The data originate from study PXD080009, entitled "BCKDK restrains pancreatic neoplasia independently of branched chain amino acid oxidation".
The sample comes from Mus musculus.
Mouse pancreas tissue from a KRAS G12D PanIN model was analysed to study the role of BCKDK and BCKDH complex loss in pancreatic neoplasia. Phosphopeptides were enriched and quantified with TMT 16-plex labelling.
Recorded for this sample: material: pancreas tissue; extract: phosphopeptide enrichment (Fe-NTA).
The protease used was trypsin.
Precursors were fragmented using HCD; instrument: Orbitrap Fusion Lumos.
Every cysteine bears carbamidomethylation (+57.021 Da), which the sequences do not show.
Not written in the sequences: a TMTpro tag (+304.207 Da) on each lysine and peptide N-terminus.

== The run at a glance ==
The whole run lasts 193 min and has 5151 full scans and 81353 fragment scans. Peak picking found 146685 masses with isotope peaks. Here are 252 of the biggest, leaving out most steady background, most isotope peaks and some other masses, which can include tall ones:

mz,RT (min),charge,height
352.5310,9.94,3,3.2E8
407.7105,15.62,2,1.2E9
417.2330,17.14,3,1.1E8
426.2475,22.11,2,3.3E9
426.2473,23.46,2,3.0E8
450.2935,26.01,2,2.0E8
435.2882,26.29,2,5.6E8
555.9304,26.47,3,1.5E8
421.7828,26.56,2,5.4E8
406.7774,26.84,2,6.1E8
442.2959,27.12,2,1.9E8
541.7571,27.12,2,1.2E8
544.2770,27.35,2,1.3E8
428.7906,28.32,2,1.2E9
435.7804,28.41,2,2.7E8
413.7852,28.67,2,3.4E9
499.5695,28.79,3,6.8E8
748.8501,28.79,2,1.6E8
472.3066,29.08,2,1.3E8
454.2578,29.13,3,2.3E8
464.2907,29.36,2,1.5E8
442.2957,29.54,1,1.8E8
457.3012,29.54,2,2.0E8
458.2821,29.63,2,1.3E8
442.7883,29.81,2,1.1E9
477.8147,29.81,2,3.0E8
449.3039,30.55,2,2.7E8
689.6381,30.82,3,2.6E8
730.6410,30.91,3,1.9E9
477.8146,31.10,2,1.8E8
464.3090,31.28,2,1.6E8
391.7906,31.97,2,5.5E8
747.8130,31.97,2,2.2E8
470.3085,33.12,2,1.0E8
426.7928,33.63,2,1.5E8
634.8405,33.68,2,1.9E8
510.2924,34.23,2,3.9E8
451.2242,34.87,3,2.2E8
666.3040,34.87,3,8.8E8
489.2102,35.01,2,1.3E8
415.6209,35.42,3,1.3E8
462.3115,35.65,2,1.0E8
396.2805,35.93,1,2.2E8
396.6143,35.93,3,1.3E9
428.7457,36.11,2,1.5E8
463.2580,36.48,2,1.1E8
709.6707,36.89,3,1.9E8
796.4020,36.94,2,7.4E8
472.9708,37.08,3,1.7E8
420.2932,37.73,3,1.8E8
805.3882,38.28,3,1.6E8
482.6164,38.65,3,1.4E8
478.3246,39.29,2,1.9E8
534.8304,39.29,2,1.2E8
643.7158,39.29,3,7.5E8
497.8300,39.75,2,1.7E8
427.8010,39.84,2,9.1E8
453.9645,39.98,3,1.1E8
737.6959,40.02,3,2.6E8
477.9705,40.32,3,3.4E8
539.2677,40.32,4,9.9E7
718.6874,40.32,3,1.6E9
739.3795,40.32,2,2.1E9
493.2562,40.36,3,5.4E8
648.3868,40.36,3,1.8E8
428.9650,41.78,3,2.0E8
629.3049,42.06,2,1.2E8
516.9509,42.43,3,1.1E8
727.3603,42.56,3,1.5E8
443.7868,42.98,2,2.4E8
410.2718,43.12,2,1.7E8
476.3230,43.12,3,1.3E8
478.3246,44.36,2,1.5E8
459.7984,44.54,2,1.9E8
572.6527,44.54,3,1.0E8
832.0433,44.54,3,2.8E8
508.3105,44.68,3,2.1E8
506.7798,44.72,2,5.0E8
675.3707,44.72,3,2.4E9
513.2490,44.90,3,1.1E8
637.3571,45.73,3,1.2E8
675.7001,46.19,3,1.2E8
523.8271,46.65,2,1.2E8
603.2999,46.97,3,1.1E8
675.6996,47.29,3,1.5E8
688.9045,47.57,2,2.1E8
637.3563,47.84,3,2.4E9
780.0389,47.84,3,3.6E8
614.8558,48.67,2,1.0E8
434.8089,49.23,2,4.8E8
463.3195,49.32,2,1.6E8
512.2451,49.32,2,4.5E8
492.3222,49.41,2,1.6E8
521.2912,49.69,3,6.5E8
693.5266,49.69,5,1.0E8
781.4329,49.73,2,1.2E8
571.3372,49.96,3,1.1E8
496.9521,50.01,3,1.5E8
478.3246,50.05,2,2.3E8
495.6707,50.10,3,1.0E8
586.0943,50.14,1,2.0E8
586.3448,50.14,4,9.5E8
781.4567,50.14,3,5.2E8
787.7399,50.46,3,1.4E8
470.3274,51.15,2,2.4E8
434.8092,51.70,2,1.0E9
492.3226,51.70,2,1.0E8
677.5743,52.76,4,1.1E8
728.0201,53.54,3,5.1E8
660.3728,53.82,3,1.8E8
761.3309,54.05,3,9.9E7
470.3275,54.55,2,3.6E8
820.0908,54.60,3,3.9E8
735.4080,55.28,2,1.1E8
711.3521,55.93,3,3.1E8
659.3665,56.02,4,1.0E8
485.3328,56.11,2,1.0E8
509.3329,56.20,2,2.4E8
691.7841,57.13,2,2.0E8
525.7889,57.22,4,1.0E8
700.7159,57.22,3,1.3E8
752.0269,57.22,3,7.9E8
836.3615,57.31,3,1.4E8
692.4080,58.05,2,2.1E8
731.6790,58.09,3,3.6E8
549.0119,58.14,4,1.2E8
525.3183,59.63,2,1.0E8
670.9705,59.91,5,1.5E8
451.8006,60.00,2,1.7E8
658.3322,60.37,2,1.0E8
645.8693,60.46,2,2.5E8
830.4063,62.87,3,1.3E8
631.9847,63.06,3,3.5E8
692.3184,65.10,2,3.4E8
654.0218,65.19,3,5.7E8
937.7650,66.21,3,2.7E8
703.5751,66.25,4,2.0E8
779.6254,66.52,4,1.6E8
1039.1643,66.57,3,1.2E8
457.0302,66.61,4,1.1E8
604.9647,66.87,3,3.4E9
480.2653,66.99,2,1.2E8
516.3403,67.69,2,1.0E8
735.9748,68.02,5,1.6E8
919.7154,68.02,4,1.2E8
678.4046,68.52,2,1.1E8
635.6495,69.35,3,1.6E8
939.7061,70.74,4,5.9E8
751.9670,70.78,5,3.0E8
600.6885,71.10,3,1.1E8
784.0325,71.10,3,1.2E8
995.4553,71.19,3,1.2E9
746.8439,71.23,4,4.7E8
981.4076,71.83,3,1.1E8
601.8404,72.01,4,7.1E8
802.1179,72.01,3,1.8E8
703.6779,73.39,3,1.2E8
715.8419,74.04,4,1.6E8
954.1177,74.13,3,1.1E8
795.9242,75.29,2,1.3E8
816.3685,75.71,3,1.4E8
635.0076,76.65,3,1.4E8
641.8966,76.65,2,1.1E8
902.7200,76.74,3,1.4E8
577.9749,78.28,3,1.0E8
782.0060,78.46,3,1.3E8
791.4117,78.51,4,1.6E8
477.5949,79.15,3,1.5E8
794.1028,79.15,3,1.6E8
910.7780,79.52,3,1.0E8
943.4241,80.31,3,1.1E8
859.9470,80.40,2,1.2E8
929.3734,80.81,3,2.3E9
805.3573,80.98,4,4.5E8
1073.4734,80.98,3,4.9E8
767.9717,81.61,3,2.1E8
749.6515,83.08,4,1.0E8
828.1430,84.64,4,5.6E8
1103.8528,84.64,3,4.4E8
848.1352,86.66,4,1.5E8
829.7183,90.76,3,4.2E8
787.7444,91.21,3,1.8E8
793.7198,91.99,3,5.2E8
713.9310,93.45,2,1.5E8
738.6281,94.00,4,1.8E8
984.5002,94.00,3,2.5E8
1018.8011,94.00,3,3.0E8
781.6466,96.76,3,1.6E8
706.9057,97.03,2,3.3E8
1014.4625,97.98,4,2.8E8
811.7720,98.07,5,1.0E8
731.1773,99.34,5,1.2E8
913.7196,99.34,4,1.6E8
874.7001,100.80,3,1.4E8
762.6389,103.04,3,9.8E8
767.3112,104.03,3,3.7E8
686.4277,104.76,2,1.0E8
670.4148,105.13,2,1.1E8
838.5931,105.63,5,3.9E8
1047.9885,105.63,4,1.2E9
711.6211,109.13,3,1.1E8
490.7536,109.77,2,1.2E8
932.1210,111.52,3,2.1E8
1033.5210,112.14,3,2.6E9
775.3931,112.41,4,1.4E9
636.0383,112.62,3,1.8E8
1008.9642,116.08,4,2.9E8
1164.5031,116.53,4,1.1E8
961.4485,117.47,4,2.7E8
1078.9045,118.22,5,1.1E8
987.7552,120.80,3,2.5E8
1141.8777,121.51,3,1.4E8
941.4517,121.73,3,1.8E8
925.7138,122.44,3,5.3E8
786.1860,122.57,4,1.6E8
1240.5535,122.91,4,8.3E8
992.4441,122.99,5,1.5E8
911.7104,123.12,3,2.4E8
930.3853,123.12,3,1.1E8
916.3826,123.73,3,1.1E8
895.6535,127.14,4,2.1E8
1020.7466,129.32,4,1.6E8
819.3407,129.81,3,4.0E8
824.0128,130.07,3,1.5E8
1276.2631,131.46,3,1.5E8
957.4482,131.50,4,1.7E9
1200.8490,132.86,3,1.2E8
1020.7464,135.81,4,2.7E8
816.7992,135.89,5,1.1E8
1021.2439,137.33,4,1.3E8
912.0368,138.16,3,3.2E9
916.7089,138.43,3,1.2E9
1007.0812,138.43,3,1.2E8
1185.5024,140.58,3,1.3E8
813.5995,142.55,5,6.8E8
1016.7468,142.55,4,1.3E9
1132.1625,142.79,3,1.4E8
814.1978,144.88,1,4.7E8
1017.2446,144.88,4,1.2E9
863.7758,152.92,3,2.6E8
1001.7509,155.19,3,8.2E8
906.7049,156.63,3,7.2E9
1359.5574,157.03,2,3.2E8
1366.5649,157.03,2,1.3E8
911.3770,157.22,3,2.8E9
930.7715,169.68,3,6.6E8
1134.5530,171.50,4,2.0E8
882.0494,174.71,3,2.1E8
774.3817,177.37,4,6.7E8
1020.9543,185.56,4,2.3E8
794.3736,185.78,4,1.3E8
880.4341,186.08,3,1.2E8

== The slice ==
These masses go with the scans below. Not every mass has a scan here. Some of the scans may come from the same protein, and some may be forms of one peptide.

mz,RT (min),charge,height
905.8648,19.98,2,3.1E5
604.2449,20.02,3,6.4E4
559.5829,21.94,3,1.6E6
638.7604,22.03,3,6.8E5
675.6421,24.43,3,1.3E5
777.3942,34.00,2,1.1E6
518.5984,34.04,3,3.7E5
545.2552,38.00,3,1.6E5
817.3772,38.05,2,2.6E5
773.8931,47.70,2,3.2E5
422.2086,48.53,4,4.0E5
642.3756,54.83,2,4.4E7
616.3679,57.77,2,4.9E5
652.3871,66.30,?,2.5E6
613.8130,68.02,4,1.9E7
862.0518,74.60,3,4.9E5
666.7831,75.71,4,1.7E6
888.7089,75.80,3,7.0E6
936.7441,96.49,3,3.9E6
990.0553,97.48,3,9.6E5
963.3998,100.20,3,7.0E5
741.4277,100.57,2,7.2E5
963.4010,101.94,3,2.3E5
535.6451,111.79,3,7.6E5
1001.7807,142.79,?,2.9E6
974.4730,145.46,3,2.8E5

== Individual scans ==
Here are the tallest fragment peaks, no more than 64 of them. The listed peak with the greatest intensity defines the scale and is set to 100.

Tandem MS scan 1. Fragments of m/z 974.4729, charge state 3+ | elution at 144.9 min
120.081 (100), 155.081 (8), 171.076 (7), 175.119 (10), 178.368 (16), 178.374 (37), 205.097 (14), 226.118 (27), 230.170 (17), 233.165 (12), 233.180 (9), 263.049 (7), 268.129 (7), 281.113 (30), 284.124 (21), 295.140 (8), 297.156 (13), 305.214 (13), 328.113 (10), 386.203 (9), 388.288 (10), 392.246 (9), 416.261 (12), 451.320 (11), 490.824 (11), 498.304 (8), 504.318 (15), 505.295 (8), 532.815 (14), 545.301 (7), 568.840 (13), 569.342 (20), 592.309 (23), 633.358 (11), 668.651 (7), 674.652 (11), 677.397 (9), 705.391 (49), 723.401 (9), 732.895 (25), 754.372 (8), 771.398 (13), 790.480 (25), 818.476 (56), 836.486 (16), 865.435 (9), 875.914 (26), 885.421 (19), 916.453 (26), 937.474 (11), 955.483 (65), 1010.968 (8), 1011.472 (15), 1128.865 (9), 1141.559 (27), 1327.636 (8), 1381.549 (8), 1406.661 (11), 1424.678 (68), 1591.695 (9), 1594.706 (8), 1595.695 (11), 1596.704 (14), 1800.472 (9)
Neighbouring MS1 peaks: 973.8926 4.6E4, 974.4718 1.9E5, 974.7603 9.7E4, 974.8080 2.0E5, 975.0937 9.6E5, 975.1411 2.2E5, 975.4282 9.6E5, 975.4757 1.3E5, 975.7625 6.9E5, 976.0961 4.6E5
Peptide: SMS[Phospho]LIPTSPQAPGEWPSPEELGAR
Confidence in the match: probable, 85%
Also possible: SMSLIPTS[Phospho]PQAPGEWPSPEELGAR (outside chance, 10%)
Protein: Protein Smaug homolog 2 (Samd4b, Q80XS6)
Peak annotations for the first candidate: y1 at 175.119 | y4 at 416.261 | y5 at 545.301 | y7 at 771.398 | y7^2 at 386.203 | y9 at 955.483 | y10 at 1141.559 | y12 at 1327.636 | y13 at 1424.678 | b1 at 392.246 | b5 at 916.453 | y7-17 at 754.372 | y9-18 at 937.474 | y13-18 at 1406.661 | b3-98 at 592.309 | b4-98 at 705.391 | b5-98 at 818.476 | APG internal at 226.118 | PGE internal at 284.124 | PQA internal at 297.156 | whole tag at 305.214

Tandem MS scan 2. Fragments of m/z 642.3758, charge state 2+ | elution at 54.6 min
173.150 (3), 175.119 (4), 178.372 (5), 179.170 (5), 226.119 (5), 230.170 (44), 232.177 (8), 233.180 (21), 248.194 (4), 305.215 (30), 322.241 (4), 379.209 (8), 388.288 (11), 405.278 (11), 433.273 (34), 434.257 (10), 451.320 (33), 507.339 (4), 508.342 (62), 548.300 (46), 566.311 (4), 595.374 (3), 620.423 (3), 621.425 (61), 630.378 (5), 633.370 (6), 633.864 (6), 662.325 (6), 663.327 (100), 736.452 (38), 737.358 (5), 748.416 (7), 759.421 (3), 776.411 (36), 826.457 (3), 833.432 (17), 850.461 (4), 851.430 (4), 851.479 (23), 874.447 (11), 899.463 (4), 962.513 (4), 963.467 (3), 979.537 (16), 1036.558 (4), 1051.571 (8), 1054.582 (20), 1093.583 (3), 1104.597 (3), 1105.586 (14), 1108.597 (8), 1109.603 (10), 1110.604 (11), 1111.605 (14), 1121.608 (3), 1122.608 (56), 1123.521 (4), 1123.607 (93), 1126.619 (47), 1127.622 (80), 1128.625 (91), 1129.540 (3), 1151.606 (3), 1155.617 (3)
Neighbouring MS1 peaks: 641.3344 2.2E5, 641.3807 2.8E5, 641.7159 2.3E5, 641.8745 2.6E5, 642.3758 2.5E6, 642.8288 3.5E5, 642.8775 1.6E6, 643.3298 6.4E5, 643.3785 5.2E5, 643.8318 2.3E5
Peptide: GADDVAK
Confidence in the match: favoured, 80%
Protein: Cytoskeleton-associated protein 4 (Ckap4, Q8BMK4), if the peptide is right
Peak annotations: y1 at 451.320 | y3 at 621.425 | y4 at 736.452 | y5 at 851.479 | b2 at 433.273 | b3 at 548.300 | b4 at 663.327 | b6 at 833.432 | a2 at 405.278 | parent-18^2 at 633.370 | parent-17^2 at 633.864 | whole tag at 305.215

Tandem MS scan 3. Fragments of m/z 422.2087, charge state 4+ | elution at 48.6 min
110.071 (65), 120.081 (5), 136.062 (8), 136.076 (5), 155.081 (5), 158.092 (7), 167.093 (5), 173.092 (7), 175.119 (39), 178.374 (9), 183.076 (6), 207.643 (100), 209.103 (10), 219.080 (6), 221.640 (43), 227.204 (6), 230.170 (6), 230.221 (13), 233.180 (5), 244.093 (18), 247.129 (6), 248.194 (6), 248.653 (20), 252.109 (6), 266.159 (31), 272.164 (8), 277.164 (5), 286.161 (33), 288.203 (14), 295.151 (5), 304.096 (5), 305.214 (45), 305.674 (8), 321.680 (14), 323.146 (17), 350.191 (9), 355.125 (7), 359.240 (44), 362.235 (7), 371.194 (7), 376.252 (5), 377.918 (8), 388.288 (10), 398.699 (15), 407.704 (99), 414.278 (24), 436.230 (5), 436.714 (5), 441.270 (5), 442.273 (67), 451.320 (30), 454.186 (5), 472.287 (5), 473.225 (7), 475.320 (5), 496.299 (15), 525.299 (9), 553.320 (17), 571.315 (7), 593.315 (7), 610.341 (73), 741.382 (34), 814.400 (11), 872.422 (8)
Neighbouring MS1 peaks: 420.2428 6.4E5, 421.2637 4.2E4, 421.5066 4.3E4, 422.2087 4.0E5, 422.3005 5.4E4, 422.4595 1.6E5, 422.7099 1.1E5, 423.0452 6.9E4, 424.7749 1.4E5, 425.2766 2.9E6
Peptide: HEAGDMMGGHAIR
Confidence in the match: secure, 99%
Protein: Cathepsin B (Ctsb, P10605)
Peak annotations: y1 at 175.119 | y2 at 288.203 | y3 at 359.240 | y4 at 496.299 | y4^2 at 248.653 | y5 at 553.320 | y5^2 at 277.164 | y6 at 610.341 | y6^2 at 305.674 | y7 at 741.382 | y7^2 at 371.194 | y8 at 872.422 | y8^2 at 436.714 | b1 at 442.273 | b1^2 at 221.640 | b2 at 571.315 | b2^2 at 286.161 | b3^2 at 321.680 | b4^2 at 350.191 | b5 at 814.400 | b5^2 at 407.704 | b6^2 at 473.225 | y1-17 at 158.092 | y6-17 at 593.315 | b5-18^2 at 398.699 | a1 at 414.278 | HA internal at 209.103 | AGD internal at 244.093 | GGH internal at 252.109 | GDM internal at 304.096 | GGHA internal at 323.146 | Imm-H at 110.071 | whole tag at 305.214

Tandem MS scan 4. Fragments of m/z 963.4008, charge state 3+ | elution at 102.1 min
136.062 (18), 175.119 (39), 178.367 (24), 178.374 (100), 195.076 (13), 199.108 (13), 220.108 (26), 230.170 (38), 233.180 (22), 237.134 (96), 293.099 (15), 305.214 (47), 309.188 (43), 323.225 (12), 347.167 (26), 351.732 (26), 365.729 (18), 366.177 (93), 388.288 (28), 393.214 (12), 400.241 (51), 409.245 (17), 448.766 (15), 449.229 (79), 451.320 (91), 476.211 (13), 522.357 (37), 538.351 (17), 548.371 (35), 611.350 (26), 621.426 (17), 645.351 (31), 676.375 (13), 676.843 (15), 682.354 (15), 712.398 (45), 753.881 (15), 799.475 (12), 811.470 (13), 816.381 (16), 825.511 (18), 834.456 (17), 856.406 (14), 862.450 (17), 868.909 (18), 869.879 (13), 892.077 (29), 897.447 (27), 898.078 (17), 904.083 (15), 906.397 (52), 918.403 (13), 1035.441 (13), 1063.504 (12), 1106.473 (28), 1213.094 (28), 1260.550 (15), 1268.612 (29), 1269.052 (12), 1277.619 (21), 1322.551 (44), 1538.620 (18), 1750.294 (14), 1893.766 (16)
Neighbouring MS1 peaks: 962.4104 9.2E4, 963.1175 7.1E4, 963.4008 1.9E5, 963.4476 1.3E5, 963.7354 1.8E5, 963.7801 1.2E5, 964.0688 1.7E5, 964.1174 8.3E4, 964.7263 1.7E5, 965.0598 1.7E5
Peptide: RSS[Phospho]LS[Phospho]PEETDSEAEGMLEEGDR
Confidence in the match: favoured, 65%
Also possible: RS[Phospho]SLS[Phospho]PEETDSEAEGMLEEGDR (outside chance, 35%)
Protein: RIKEN cDNA D630039A03 gene (D630039A03Rik, Q8K0M7)
Peak annotations for the first candidate: y1 at 175.119 | y3 at 347.167 | y4 at 476.211 | y8 at 906.397 | y9 at 1035.441 | y10 at 1106.473 | y12 at 1322.551 | y14 at 1538.620 | y17 at 1893.766 | b3-98^2 at 309.188 | b4-98^2 at 365.729 | b5-98 at 897.447 | b5-98^2 at 449.229 | whole tag at 305.214

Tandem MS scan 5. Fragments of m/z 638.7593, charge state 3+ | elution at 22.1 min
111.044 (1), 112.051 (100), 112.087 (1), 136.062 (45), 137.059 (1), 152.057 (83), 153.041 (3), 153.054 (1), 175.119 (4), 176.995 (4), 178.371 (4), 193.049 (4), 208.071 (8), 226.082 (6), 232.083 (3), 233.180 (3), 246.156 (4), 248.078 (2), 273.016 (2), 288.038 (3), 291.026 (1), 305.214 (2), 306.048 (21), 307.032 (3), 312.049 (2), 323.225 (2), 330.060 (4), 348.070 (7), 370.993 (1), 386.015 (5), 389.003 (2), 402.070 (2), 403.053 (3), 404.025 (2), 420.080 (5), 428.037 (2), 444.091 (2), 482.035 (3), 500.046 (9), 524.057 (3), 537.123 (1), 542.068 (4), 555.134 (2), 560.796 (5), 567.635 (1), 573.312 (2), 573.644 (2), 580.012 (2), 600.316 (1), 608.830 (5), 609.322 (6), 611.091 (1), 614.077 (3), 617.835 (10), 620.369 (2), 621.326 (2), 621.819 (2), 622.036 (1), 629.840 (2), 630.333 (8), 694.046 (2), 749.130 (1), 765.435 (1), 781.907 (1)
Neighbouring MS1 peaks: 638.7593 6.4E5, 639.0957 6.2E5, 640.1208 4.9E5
Peptide: unknown

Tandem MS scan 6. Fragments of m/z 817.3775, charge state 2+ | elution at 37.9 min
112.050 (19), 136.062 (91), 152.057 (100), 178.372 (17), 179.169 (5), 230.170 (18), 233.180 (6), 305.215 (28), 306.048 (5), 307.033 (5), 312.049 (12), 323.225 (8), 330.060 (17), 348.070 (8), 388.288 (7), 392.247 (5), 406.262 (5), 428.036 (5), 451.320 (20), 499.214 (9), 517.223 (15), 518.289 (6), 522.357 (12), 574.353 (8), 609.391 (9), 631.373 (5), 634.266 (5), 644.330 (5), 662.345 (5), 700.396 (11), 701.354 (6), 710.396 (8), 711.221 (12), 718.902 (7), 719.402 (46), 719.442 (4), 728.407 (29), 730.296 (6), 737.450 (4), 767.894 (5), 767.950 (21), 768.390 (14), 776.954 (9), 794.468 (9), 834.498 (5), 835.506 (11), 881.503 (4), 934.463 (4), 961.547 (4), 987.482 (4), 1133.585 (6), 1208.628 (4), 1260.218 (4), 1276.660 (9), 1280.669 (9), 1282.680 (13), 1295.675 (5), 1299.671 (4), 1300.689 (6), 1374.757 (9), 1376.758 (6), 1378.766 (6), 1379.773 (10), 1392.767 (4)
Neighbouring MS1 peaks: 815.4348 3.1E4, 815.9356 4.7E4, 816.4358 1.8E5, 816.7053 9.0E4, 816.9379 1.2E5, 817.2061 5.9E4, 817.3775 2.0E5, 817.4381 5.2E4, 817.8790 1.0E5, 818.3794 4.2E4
Peptide: SGS[Phospho]GS[Phospho]GGASAK
Confidence in the match: probable, 85%
Protein: Serine/threonine-protein kinase WNK1 (Wnk1, P83741)
Peak annotations: y1 at 451.320 | y2 at 522.357 | y3 at 609.391 | y5 at 737.450 | y6 at 794.468 | b1 at 392.247 | y5-18 at 719.442 | b3-98 at 518.289 | parent-98^2 at 768.390 | whole tag at 305.215

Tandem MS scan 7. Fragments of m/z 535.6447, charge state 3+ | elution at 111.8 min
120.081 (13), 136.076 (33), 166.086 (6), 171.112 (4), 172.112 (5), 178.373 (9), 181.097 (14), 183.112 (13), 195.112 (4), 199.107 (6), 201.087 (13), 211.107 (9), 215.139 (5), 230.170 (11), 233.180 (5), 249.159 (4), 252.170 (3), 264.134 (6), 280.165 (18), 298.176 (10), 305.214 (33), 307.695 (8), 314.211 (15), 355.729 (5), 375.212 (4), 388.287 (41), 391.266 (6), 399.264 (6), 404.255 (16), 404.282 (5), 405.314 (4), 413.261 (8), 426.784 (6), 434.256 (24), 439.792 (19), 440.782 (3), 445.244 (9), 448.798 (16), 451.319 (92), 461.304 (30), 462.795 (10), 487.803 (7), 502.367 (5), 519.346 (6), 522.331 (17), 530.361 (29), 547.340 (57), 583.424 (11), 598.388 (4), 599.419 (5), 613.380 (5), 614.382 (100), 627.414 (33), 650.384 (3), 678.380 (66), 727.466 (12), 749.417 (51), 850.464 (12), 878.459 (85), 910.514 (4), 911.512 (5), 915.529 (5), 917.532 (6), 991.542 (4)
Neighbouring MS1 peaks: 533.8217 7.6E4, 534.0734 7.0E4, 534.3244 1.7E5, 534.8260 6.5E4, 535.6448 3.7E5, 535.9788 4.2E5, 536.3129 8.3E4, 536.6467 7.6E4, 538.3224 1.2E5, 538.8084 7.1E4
Peptide: EIMAEIYK
Confidence in the match: secure, 99%
Protein: Cathepsin B (Ctsb, P10605)
Peak annotations: y1 at 451.319 | y2 at 614.382 | y2^2 at 307.695 | y3 at 727.466 | b1 at 434.256 | b2 at 547.340 | b3 at 678.380 | b4 at 749.417 | b5 at 878.459 | b6 at 991.542 | y5-17 at 910.514 | a2 at 519.346 | a3 at 650.384 | a5 at 850.464 | AE internal at 201.087 | Imm-Y at 136.076 | whole tag at 305.214

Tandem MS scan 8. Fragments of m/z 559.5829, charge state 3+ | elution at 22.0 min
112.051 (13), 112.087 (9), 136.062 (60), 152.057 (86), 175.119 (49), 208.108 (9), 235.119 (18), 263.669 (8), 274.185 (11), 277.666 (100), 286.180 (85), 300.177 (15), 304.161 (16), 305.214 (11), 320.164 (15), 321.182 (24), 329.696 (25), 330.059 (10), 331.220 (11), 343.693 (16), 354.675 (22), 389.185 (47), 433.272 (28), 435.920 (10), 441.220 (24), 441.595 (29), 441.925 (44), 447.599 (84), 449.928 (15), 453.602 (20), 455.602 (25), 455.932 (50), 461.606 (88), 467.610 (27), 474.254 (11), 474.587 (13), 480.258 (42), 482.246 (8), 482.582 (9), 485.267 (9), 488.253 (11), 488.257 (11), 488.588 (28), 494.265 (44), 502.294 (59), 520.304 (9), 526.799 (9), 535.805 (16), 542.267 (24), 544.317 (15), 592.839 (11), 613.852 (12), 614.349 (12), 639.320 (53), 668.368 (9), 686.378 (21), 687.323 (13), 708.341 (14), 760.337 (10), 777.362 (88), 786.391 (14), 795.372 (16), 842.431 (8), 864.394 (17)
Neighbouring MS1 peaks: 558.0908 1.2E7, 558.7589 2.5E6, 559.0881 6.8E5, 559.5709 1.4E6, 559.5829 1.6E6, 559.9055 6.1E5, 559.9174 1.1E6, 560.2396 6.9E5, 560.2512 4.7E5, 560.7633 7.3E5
Peptide: GAAAT[Phospho]TT[Phospho]PTEHR
Confidence in the match: uncertain, 55%
Also possible: GAAAT[Phospho]T[Phospho]TPTEHR (outside chance, 25%); GAAATT[Phospho]T[Phospho]PTEHR (outside chance, 5%)
Protein: Serine/threonine-protein kinase WNK1 (Wnk1, P83741)
Peak annotations for the first candidate: y1 at 175.119 | y3 at 441.220 | y4 at 542.267 | y5 at 639.320 | y5^2 at 320.164 | b2 at 433.272 | Imm-R-17 at 112.087 | whole tag at 305.214

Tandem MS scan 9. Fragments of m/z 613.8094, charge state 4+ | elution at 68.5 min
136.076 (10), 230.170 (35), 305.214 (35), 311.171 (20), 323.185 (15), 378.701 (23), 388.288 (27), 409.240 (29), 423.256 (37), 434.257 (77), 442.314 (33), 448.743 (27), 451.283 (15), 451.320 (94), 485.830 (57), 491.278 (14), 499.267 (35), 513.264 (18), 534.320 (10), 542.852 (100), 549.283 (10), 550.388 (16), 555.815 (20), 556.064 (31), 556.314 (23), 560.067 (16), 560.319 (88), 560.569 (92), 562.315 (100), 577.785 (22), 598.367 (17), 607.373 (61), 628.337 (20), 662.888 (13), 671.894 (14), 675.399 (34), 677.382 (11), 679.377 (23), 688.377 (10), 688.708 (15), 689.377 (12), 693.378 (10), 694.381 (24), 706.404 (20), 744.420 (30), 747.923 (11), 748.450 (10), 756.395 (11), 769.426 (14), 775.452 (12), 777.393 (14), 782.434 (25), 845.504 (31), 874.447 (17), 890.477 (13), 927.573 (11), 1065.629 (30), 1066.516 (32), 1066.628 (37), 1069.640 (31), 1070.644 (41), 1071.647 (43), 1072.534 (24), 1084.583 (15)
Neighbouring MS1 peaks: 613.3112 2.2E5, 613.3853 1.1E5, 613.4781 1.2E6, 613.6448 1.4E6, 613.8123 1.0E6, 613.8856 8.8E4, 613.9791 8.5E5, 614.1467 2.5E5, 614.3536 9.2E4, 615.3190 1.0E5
Peptide: EQLS[Phospho]TS[Phospho]EENSKK
Confidence in the match: favoured, 75%
Also possible: EQLST[Phospho]S[Phospho]EENSKK (outside chance, 20%); EQLS[Phospho]T[Phospho]SEENSKK (outside chance, 5%)
Protein: Alpha-S2-casein (CSN1S2, P02663, Bos taurus), a common contaminant
Peak annotations for the first candidate: y1 at 451.320 | y2^2 at 442.314 | y3^2 at 485.830 | y4^2 at 542.852 | y5^2 at 607.373 | y6^2 at 671.894 | b1 at 434.257 | b2 at 562.315 | b3 at 675.399 | y5-18^2 at 598.367 | y6-18^2 at 662.888 | y7-98^2 at 706.404 | b4-98 at 744.420 | a2 at 534.320 | whole tag at 305.214

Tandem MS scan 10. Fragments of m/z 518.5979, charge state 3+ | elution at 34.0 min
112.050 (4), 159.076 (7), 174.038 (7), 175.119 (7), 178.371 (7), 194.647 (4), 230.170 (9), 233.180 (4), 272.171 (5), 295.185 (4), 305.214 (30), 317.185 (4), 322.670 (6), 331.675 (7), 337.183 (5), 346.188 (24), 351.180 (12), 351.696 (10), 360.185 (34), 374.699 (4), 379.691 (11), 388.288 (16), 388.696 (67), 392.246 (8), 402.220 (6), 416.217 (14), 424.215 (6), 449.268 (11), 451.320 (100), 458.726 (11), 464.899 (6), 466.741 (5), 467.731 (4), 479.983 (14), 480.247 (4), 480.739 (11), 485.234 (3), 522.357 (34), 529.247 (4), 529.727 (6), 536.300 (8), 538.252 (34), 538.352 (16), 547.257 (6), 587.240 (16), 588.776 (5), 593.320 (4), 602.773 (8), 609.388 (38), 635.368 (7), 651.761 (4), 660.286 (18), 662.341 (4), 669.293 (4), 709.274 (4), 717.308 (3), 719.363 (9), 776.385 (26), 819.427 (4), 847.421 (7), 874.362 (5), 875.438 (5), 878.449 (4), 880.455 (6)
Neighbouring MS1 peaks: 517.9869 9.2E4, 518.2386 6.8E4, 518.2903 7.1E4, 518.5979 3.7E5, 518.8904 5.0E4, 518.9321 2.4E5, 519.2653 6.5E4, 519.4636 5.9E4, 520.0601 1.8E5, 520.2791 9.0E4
Against scan 6, this peptide measures about 79.97 Da lighter. Shared peaks include scan 6's b1, y1, y2 and y3.
Peptide: SGSGS[Phospho]GGASAK
Confidence in the match: secure, 99%
Protein: Serine/threonine-protein kinase WNK1 (Wnk1, P83741)
Peak annotations: y1 at 451.320 | y2 at 522.357 | y3 at 609.388 | b1 at 392.246 | b2 at 449.268 | b3 at 536.300 | b4 at 593.320 | b7 at 874.362 | b5-98 at 662.341 | b6-98 at 719.363 | b7-98 at 776.385 | b8-98 at 847.421 | whole tag at 305.214

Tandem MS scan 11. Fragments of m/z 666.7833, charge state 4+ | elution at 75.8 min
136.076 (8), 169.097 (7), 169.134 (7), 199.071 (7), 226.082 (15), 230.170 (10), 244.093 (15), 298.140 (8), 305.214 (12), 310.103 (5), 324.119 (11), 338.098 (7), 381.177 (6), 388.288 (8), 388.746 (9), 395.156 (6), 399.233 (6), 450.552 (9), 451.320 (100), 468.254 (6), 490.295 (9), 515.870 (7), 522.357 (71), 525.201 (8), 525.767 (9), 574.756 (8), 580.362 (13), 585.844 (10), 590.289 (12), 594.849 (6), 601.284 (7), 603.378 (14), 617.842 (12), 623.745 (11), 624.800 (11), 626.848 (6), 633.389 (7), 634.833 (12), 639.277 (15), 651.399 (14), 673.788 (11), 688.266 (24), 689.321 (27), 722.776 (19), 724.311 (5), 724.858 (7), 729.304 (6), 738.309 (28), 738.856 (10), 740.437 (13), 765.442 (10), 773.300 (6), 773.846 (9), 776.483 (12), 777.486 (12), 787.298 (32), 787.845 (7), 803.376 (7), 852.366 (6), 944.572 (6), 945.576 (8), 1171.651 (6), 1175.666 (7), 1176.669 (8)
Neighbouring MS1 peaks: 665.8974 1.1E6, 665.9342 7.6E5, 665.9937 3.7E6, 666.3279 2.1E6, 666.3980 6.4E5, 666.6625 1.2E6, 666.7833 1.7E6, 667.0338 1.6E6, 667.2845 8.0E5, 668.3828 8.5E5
Peptide: GQLHGS[Phospho]S[Phospho]DES[Phospho]EVENEAK
Confidence in the match: secure, 98%
Protein: U3 small nucleolar RNA-associated protein 18 homolog (Utp18, Q5SSI6)
Peak annotations: y1 at 451.320 | y2 at 522.357 | y3 at 651.399 | y4 at 765.442 | b2 at 490.295 | b3 at 603.378 | b4 at 740.437 | b5^2 at 399.233 | b8^2 at 623.745 | b9^2 at 688.266 | y3-18 at 633.389 | b8-98^2 at 574.756 | b9-98^2 at 639.277 | b10-98^2 at 722.776 | b11-98^2 at 787.298 | EN-18 internal at 226.082 | EN internal at 244.093 | whole tag at 305.214

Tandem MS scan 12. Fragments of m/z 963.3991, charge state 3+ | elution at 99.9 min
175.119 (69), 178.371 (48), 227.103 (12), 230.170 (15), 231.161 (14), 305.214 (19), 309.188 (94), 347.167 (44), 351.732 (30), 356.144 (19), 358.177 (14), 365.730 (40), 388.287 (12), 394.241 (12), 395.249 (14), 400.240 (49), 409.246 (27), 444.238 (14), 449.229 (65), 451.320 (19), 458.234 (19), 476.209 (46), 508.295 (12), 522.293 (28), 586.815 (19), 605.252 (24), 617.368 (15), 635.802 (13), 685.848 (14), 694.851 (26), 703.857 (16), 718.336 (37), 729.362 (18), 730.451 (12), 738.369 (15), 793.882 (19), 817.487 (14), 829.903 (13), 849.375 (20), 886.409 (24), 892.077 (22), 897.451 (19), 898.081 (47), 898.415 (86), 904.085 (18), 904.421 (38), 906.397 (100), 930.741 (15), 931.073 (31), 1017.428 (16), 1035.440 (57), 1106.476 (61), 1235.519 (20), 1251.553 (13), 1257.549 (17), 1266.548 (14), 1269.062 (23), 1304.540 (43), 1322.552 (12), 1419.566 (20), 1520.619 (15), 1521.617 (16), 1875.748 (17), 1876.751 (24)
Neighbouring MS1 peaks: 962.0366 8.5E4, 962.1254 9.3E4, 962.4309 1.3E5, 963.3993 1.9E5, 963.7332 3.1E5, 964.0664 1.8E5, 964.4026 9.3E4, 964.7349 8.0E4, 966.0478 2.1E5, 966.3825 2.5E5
Peptide: RSS[Phospho]LSPEETDS[Phospho]EAEGMLEEGDR
Confidence in the match: favoured, 65%
Also possible: RS[Phospho]SLSPEETDS[Phospho]EAEGMLEEGDR (outside chance, 30%)
Protein: RIKEN cDNA D630039A03 gene (D630039A03Rik, Q8K0M7)
Peak annotations for the first candidate: y1 at 175.119 | y3 at 347.167 | y4 at 476.209 | y5 at 605.252 | y6 at 718.336 | y7 at 849.375 | y8 at 906.397 | y9 at 1035.440 | y10 at 1106.476 | y11 at 1235.519 | b1^2 at 231.161 | b3^2 at 358.177 | b5^2 at 458.234 | b8^2 at 635.802 | y9-18 at 1017.428 | y12-98 at 1304.540 | y13-98 at 1419.566 | y14-98 at 1520.619 | y17-98 at 1875.748 | b3-98 at 617.368 | b3-98^2 at 309.188 | b4-98 at 730.451 | b4-98^2 at 365.730 | b5-98 at 817.487 | b5-18 at 897.451 | b5-98^2 at 409.246 | b5-18^2 at 449.229 | b7-98^2 at 522.293 | b8-98^2 at 586.815 | b10-98^2 at 694.851 | parent-98^3 at 930.741 | PE internal at 227.103 | PEE internal at 356.144 | whole tag at 305.214 | parent-98^3+i at 931.073 | y14-98+i at 1521.617 | y17-98+i at 1876.751

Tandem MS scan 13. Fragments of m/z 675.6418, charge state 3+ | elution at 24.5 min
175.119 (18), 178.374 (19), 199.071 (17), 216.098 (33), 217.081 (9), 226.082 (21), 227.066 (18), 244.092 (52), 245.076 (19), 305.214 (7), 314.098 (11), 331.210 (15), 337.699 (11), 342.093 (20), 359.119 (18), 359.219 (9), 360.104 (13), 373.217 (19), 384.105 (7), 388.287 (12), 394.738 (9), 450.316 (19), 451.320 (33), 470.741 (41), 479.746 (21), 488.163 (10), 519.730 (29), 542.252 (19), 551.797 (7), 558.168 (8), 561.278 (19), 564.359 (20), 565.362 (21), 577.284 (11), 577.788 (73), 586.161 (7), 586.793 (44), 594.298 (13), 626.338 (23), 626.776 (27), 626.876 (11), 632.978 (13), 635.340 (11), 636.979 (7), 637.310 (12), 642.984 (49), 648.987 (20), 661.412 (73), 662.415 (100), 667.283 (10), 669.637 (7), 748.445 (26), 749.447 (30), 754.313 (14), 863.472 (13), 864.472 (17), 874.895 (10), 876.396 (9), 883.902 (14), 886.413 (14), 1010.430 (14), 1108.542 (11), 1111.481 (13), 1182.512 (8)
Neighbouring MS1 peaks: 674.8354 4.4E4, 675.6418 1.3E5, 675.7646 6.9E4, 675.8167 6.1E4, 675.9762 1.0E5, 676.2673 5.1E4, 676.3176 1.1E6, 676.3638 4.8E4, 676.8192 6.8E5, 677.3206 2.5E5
Peptide: GRSS[Phospho]AATANASSASCSR
Confidence in the match: uncertain, 55%
Also possible: GRS[Phospho]SAATANASSASCSR (outside chance, 35%)
Protein: Cytoskeleton-associated protein 4 (Ckap4, Q8BMK4)
Peak annotations for the first candidate: y1 at 175.119 | y6 at 667.283 | y7 at 754.313 | y10 at 1010.430 | y11 at 1111.481 | y12 at 1182.512 | b4-98^2 at 337.699 | b5-98^2 at 373.217 | b9-98^2 at 551.797 | parent-98^3 at 642.984 | parent-18^3 at 669.637 | whole tag at 305.214

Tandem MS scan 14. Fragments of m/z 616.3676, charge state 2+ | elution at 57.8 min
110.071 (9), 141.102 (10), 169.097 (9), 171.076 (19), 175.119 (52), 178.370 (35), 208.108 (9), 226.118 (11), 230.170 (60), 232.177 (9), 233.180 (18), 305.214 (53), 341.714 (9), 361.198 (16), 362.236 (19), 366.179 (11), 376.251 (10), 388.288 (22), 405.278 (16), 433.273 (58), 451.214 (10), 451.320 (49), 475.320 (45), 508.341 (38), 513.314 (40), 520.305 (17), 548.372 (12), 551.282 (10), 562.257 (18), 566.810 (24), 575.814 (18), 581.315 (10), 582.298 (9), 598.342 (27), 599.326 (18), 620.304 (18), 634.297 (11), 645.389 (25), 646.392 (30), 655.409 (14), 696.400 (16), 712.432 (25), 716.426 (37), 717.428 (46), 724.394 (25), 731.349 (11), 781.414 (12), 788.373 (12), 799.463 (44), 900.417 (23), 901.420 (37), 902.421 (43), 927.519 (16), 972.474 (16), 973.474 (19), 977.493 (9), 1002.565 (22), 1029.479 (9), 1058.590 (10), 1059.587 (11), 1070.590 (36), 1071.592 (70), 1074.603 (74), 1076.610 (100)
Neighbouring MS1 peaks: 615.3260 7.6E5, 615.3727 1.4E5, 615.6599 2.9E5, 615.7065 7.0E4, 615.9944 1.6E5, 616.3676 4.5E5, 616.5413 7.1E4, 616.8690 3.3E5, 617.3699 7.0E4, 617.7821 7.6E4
Peptide: ASGGFGK
Confidence in the match: uncertain, 40%
Also possible: AGSGFGK (outside chance, 10%)
Protein: Leucine-rich repeat protein SHOC-2 (Shoc2, O88520), if the peptide is right
Peak annotations for the first candidate: y1 at 451.320 | y2 at 508.341 | y3 at 655.409 | y4 at 712.432 | b1 at 376.251 | b3 at 520.305 | b5 at 724.394 | b6 at 781.414 | a5 at 696.400 | whole tag at 305.214

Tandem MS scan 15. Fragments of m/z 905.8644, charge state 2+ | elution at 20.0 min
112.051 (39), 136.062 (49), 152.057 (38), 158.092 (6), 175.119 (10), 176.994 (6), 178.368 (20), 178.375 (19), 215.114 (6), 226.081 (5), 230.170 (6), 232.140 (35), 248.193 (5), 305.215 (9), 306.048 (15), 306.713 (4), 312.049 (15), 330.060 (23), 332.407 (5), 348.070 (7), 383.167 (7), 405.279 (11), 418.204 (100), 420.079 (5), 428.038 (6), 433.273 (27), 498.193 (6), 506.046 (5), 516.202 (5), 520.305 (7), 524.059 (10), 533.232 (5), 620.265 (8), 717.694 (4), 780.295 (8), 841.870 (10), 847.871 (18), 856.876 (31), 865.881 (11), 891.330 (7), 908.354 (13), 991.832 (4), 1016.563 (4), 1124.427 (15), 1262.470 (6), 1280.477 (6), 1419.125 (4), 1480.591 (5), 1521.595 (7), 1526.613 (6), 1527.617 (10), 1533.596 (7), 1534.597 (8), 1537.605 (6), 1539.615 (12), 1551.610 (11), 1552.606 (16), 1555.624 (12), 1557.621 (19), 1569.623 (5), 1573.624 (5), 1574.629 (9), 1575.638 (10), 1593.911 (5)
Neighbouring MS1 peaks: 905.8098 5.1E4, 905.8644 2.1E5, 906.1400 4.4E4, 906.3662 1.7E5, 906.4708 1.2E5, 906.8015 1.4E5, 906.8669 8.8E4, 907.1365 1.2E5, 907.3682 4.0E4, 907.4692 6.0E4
Peptide: QSS[Phospho]SEQCSDGEGR
Confidence in the match: probable, 95%
Protein: Isoform 2 of TBC1 domain family member 4 (Tbc1d4, Q8BYJ6-2)
Peak annotations: y1 at 175.119 | y2 at 232.140 | y4 at 418.204 | y5 at 533.232 | y6 at 620.265 | y7 at 780.295 | y8 at 908.354 | y10 at 1124.427 | b1 at 433.273 | b2 at 520.305 | y1-17 at 158.092 | y2-17 at 215.114 | y5-17 at 516.202 | y8-17 at 891.330 | y12-98 at 1280.477 | a1 at 405.279 | parent-98^2 at 856.876 | whole tag at 305.215

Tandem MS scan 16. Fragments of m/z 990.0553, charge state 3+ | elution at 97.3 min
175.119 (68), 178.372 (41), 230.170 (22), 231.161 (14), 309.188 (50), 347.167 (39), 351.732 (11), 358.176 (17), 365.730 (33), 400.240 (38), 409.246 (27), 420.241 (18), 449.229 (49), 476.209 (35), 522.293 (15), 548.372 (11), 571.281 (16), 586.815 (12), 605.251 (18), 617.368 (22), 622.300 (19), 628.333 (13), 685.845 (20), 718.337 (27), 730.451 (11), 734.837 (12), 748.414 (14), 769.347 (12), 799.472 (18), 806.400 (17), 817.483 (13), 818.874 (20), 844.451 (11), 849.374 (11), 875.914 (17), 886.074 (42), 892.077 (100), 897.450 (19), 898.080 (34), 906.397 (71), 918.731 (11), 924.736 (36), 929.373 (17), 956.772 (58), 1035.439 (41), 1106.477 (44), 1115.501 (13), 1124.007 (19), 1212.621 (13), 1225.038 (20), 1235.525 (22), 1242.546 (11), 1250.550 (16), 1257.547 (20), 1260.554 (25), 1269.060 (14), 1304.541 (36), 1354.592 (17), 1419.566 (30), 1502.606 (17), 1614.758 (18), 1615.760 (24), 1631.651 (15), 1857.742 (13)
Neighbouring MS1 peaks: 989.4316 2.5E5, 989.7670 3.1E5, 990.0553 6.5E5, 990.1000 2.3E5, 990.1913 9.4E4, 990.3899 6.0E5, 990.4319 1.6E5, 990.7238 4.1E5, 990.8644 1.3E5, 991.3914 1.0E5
Peptide: RSS[Phospho]LSPEET[Phospho]DS[Phospho]EAEGMLEEGDR
Confidence in the match: uncertain, 60%
Also possible: RS[Phospho]SLSPEET[Phospho]DS[Phospho]EAEGMLEEGDR (outside chance, 35%)
Protein: RIKEN cDNA D630039A03 gene (D630039A03Rik, Q8K0M7)
Peak annotations for the first candidate: y1 at 175.119 | y3 at 347.167 | y4 at 476.209 | y5 at 605.251 | y6 at 718.337 | y7 at 849.374 | y8 at 906.397 | y9 at 1035.439 | y10 at 1106.477 | y11 at 1235.525 | b1^2 at 231.161 | b3^2 at 358.176 | b7^2 at 571.281 | y12-98 at 1304.541 | y13-98 at 1419.566 | b3-98 at 617.368 | b3-98^2 at 309.188 | b4-98 at 730.451 | b4-98^2 at 365.730 | b5-98 at 817.483 | b5-18 at 897.450 | b5-98^2 at 409.246 | b5-18^2 at 449.229 | b7-98^2 at 522.293 | b8-98^2 at 586.815 | b10-98^2 at 734.837

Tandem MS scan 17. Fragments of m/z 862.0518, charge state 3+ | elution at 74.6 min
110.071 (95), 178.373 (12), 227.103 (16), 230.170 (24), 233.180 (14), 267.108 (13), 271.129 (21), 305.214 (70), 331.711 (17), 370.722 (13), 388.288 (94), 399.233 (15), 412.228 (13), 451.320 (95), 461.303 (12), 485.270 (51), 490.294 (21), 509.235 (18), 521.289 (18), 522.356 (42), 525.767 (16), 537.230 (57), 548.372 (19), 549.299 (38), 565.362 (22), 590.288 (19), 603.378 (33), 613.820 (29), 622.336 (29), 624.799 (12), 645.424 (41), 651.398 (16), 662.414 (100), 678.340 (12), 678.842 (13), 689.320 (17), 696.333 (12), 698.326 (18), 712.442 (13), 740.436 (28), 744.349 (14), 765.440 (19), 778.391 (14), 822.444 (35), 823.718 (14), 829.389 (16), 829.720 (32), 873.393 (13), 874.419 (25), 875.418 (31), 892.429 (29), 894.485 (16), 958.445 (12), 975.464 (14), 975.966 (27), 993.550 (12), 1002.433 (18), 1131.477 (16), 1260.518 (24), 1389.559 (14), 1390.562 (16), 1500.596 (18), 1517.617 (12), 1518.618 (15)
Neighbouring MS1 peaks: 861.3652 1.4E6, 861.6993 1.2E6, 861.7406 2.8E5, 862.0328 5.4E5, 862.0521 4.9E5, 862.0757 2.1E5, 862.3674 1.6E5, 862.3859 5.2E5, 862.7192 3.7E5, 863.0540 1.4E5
Peptide: GQLHGS[Phospho]S[Phospho]DESEVENEAK
Confidence in the match: uncertain, 40%
Also possible: GQLHGSS[Phospho]DES[Phospho]EVENEAK (outside chance, 30%); GQLHGS[Phospho]SDES[Phospho]EVENEAK (outside chance, 30%)
Protein: U3 small nucleolar RNA-associated protein 18 homolog (Utp18, Q5SSI6)
Peak annotations for the first candidate: y1 at 451.320 | y2 at 522.356 | y3 at 651.398 | y4 at 765.440 | y5 at 894.485 | y6 at 993.550 | b2 at 490.294 | b3 at 603.378 | b4 at 740.436 | b4^2 at 370.722 | b5^2 at 399.233 | a4 at 712.442 | parent-98^3 at 829.389 | Imm-H at 110.071 | whole tag at 305.214 | parent-98^3+i at 829.720

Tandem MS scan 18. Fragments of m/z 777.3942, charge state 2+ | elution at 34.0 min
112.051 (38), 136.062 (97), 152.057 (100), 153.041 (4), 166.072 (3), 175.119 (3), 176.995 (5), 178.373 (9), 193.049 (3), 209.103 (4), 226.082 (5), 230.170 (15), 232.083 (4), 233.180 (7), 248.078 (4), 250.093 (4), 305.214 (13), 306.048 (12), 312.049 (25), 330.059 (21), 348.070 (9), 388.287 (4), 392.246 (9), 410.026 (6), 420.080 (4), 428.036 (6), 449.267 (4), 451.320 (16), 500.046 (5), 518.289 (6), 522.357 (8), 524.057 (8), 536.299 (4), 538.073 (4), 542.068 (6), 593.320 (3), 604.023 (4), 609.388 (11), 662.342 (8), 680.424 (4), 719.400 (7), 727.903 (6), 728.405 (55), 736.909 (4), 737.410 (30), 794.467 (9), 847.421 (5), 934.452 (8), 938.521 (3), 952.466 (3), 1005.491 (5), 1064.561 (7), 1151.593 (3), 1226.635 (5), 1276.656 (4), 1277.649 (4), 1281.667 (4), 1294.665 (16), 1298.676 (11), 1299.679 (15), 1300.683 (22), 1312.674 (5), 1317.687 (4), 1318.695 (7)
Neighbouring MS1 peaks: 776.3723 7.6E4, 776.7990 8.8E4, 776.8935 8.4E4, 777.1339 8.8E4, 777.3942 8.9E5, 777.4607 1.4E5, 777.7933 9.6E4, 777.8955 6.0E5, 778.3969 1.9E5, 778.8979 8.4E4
Same neutral mass as scan 10, in a different charge state and at about the same time. Recurring here: that scan's b1, b2, b3, b4, y1, y2 and y3.
Peptide: SGSGS[Phospho]GGASAK
Confidence in the match: probable, 95%
Protein: Serine/threonine-protein kinase WNK1 (Wnk1, P83741)
Peak annotations: y1 at 451.320 | y2 at 522.357 | y3 at 609.388 | y4 at 680.424 | y6 at 794.467 | b1 at 392.246 | b2 at 449.267 | b3 at 536.299 | b4 at 593.320 | y10-98 at 1064.561 | b3-18 at 518.289 | b5-98 at 662.342 | b8-98 at 847.421 | b9-98 at 934.452 | b10-98 at 1005.491 | parent-98^2 at 728.405 | whole tag at 305.214

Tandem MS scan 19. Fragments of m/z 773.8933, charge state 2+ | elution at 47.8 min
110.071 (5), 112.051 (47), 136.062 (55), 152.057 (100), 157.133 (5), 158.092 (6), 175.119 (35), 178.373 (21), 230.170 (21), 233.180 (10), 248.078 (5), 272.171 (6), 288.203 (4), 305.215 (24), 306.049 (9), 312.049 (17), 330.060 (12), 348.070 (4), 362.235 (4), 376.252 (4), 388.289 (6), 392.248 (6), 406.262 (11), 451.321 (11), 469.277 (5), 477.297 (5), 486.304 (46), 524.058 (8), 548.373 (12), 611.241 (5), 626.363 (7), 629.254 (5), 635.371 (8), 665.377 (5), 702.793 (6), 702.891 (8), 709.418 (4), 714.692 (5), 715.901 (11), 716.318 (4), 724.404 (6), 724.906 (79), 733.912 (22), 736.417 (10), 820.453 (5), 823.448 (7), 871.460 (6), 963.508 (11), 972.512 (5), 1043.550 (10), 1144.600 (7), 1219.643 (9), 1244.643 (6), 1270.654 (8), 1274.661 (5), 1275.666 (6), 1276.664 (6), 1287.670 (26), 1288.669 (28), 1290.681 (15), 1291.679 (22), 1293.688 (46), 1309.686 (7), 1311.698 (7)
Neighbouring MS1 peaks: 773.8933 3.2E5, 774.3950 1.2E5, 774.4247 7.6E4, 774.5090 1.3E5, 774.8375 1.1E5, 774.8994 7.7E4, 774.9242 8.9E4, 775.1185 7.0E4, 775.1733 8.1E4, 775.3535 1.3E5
Peptide: TATSASAS[Phospho]PTLR
Confidence in the match: secure, 98%
Protein: Auxilin (Dnajc6, Q80TZ3)
Peak annotations: y1 at 175.119 | y2 at 288.203 | y4 at 486.304 | b1 at 406.262 | b2 at 477.297 | b4 at 665.377 | b5 at 736.417 | b6 at 823.448 | y1-17 at 158.092 | y4-17 at 469.277 | y6-98 at 626.363 | y9-98 at 871.460 | y10-98 at 972.512 | y11-98 at 1043.550 | b8-98 at 963.508 | parent-98^2 at 724.906 | whole tag at 305.215

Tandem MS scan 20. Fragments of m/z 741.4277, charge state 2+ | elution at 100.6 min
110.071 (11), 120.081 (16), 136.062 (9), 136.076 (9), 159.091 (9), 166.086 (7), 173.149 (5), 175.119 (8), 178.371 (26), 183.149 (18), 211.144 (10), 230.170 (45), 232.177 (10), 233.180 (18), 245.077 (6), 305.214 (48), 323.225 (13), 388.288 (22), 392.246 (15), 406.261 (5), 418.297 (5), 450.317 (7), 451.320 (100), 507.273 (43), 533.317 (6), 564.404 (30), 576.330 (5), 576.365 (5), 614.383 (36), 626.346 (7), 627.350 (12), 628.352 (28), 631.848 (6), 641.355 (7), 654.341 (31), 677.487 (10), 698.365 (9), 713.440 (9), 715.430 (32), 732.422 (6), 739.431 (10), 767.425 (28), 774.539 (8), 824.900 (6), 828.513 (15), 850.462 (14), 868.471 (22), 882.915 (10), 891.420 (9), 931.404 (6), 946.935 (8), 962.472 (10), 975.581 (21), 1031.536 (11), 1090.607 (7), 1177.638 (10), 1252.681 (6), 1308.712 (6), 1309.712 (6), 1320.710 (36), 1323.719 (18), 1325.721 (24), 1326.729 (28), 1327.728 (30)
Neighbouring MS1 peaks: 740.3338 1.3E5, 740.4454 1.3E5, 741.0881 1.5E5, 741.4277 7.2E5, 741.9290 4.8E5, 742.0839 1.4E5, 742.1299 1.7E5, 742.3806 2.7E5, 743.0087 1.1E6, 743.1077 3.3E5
Peptide: SDFLTYK
Confidence in the match: secure, 99%
Protein: Cathepsin B (Ctsb, P10605)
Peak annotations: y1 at 451.320 | y2 at 614.383 | y3 at 715.430 | y4 at 828.513 | y5 at 975.581 | y6 at 1090.607 | b1 at 392.246 | b2 at 507.273 | b3 at 654.341 | b4 at 767.425 | b5 at 868.471 | b6 at 1031.536 | b5-18 at 850.462 | a3 at 626.346 | a4 at 739.431 | parent-18^2 at 732.422 | Imm-F at 120.081 | Imm-Y at 136.076 | whole tag at 305.214

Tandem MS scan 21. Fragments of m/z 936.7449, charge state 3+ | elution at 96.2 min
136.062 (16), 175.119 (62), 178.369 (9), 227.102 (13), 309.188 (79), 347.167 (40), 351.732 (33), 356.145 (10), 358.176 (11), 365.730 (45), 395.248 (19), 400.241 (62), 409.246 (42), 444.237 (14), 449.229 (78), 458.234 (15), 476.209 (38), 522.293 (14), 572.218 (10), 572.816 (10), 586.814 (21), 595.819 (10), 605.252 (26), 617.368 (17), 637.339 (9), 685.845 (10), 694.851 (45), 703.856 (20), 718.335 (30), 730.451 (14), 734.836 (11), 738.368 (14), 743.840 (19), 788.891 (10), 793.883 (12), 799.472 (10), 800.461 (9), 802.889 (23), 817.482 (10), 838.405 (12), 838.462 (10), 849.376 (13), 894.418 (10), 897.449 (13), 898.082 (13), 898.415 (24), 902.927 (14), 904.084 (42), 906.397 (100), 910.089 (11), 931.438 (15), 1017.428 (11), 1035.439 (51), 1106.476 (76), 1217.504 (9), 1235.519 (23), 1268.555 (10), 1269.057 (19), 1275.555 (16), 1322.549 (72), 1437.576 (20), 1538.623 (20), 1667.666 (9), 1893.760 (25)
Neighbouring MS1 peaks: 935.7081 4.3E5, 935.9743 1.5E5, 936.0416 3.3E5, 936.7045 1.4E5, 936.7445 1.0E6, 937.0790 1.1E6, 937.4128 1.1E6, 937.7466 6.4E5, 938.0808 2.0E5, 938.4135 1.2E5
Peptide: RSS[Phospho]LSPEETDSEAEGMLEEGDR
Confidence in the match: favoured, 65%
Also possible: RS[Phospho]SLSPEETDSEAEGMLEEGDR (outside chance, 30%)
Protein: RIKEN cDNA D630039A03 gene (D630039A03Rik, Q8K0M7)
Peak annotations for the first candidate: y1 at 175.119 | y3 at 347.167 | y4 at 476.209 | y5 at 605.252 | y6 at 718.335 | y7 at 849.376 | y8 at 906.397 | y9 at 1035.439 | y10 at 1106.476 | y11 at 1235.519 | y12 at 1322.549 | y13 at 1437.576 | y14 at 1538.623 | y15 at 1667.666 | y17 at 1893.760 | b3^2 at 358.176 | b5^2 at 458.234 | b10^2 at 743.840 | y9-18 at 1017.428 | y11-18 at 1217.504 | b3-98 at 617.368 | b3-98^2 at 309.188 | b4-98 at 730.451 | b4-98^2 at 365.730 | b5-98 at 817.482 | b5-18 at 897.449 | b5-98^2 at 409.246 | b5-18^2 at 449.229 | b7-98^2 at 522.293 | b8-98^2 at 586.814 | b9-98^2 at 637.339 | b10-98^2 at 694.851 | b10-18^2 at 734.836 | b11-98^2 at 738.368 | b12-98^2 at 802.889 | b13-98^2 at 838.405 | b14-98^2 at 902.927 | b15-98^2 at 931.438 | parent-98^3 at 904.084 | PE internal at 227.102 | PEE internal at 356.145 | PEETD internal at 572.218

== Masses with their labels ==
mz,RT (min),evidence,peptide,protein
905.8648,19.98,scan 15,QSS[Phospho]SEQCSDGEGR,Tbc1d4
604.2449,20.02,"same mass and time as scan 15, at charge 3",QSS[Phospho]SEQCSDGEGR,Tbc1d4
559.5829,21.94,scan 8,GAAAT[Phospho]TT[Phospho]PTEHR (site uncertain),Wnk1
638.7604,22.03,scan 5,not assigned,-
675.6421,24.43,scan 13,GRSS[Phospho]AATANASSASCSR (site uncertain),Ckap4
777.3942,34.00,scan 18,SGSGS[Phospho]GGASAK,Wnk1
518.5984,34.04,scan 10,SGSGS[Phospho]GGASAK,Wnk1
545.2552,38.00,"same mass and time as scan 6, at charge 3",SGS[Phospho]GS[Phospho]GGASAK,Wnk1
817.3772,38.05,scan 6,SGS[Phospho]GS[Phospho]GGASAK,Wnk1
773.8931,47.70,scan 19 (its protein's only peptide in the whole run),TATSASAS[Phospho]PTLR,Dnajc6 (rests on one peptide)
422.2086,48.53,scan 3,HEAGDMMGGHAIR,Ctsb
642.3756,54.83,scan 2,GADDVAK (uncertain),"Ckap4, if the peptide is right"
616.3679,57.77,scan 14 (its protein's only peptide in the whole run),ASGGFGK (only a guess),"Shoc2, if the peptide is right (rests on one peptide)"
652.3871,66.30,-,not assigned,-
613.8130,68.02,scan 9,EQLS[Phospho]TS[Phospho]EENSKK (site uncertain),"CSN1S2 of Bos taurus, a contaminant"
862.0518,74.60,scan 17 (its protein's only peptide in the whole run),GQLHGS[Phospho]S[Phospho]DESEVENEAK (site uncertain),Utp18 (rests on one peptide)
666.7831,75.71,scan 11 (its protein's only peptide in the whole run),GQLHGS[Phospho]S[Phospho]DES[Phospho]EVENEAK,Utp18 (rests on one peptide)
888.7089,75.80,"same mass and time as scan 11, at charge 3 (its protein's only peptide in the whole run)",GQLHGS[Phospho]S[Phospho]DES[Phospho]EVENEAK,Utp18 (rests on one peptide)
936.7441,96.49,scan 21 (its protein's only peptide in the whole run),RSS[Phospho]LSPEETDSEAEGMLEEGDR (site uncertain),RIKEN cDNA D630039A03 gene (Q8K0M7) (rests on one peptide)
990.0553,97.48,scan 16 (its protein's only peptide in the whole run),RSS[Phospho]LSPEET[Phospho]DS[Phospho]EAEGMLEEGDR (site uncertain),RIKEN cDNA D630039A03 gene (Q8K0M7) (rests on one peptide)
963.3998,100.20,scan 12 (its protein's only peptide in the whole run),RSS[Phospho]LSPEETDS[Phospho]EAEGMLEEGDR (site uncertain),RIKEN cDNA D630039A03 gene (Q8K0M7) (rests on one peptide)
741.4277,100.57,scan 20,SDFLTYK,Ctsb
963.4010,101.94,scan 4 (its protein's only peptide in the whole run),RSS[Phospho]LS[Phospho]PEETDSEAEGMLEEGDR (site uncertain),RIKEN cDNA D630039A03 gene (Q8K0M7) (rests on one peptide)
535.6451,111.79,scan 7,EIMAEIYK,Ctsb
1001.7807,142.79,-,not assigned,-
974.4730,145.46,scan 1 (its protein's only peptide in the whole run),SMS[Phospho]LIPTSPQAPGEWPSPEELGAR (site uncertain),Samd4b (rests on one peptide)

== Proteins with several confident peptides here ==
- Scans 3, 7 and 20: 3 peptides of Cathepsin B (Ctsb, P10605). These scans cover residues 238-245, 257-263 and 269-281 of its 339 residues.
- Scans 6, 8, 10 and 18: 2 peptides of Serine/threonine-protein kinase WNK1 (Wnk1, P83741). These scans cover residues 65-76 and 181-191 of its 2377 residues.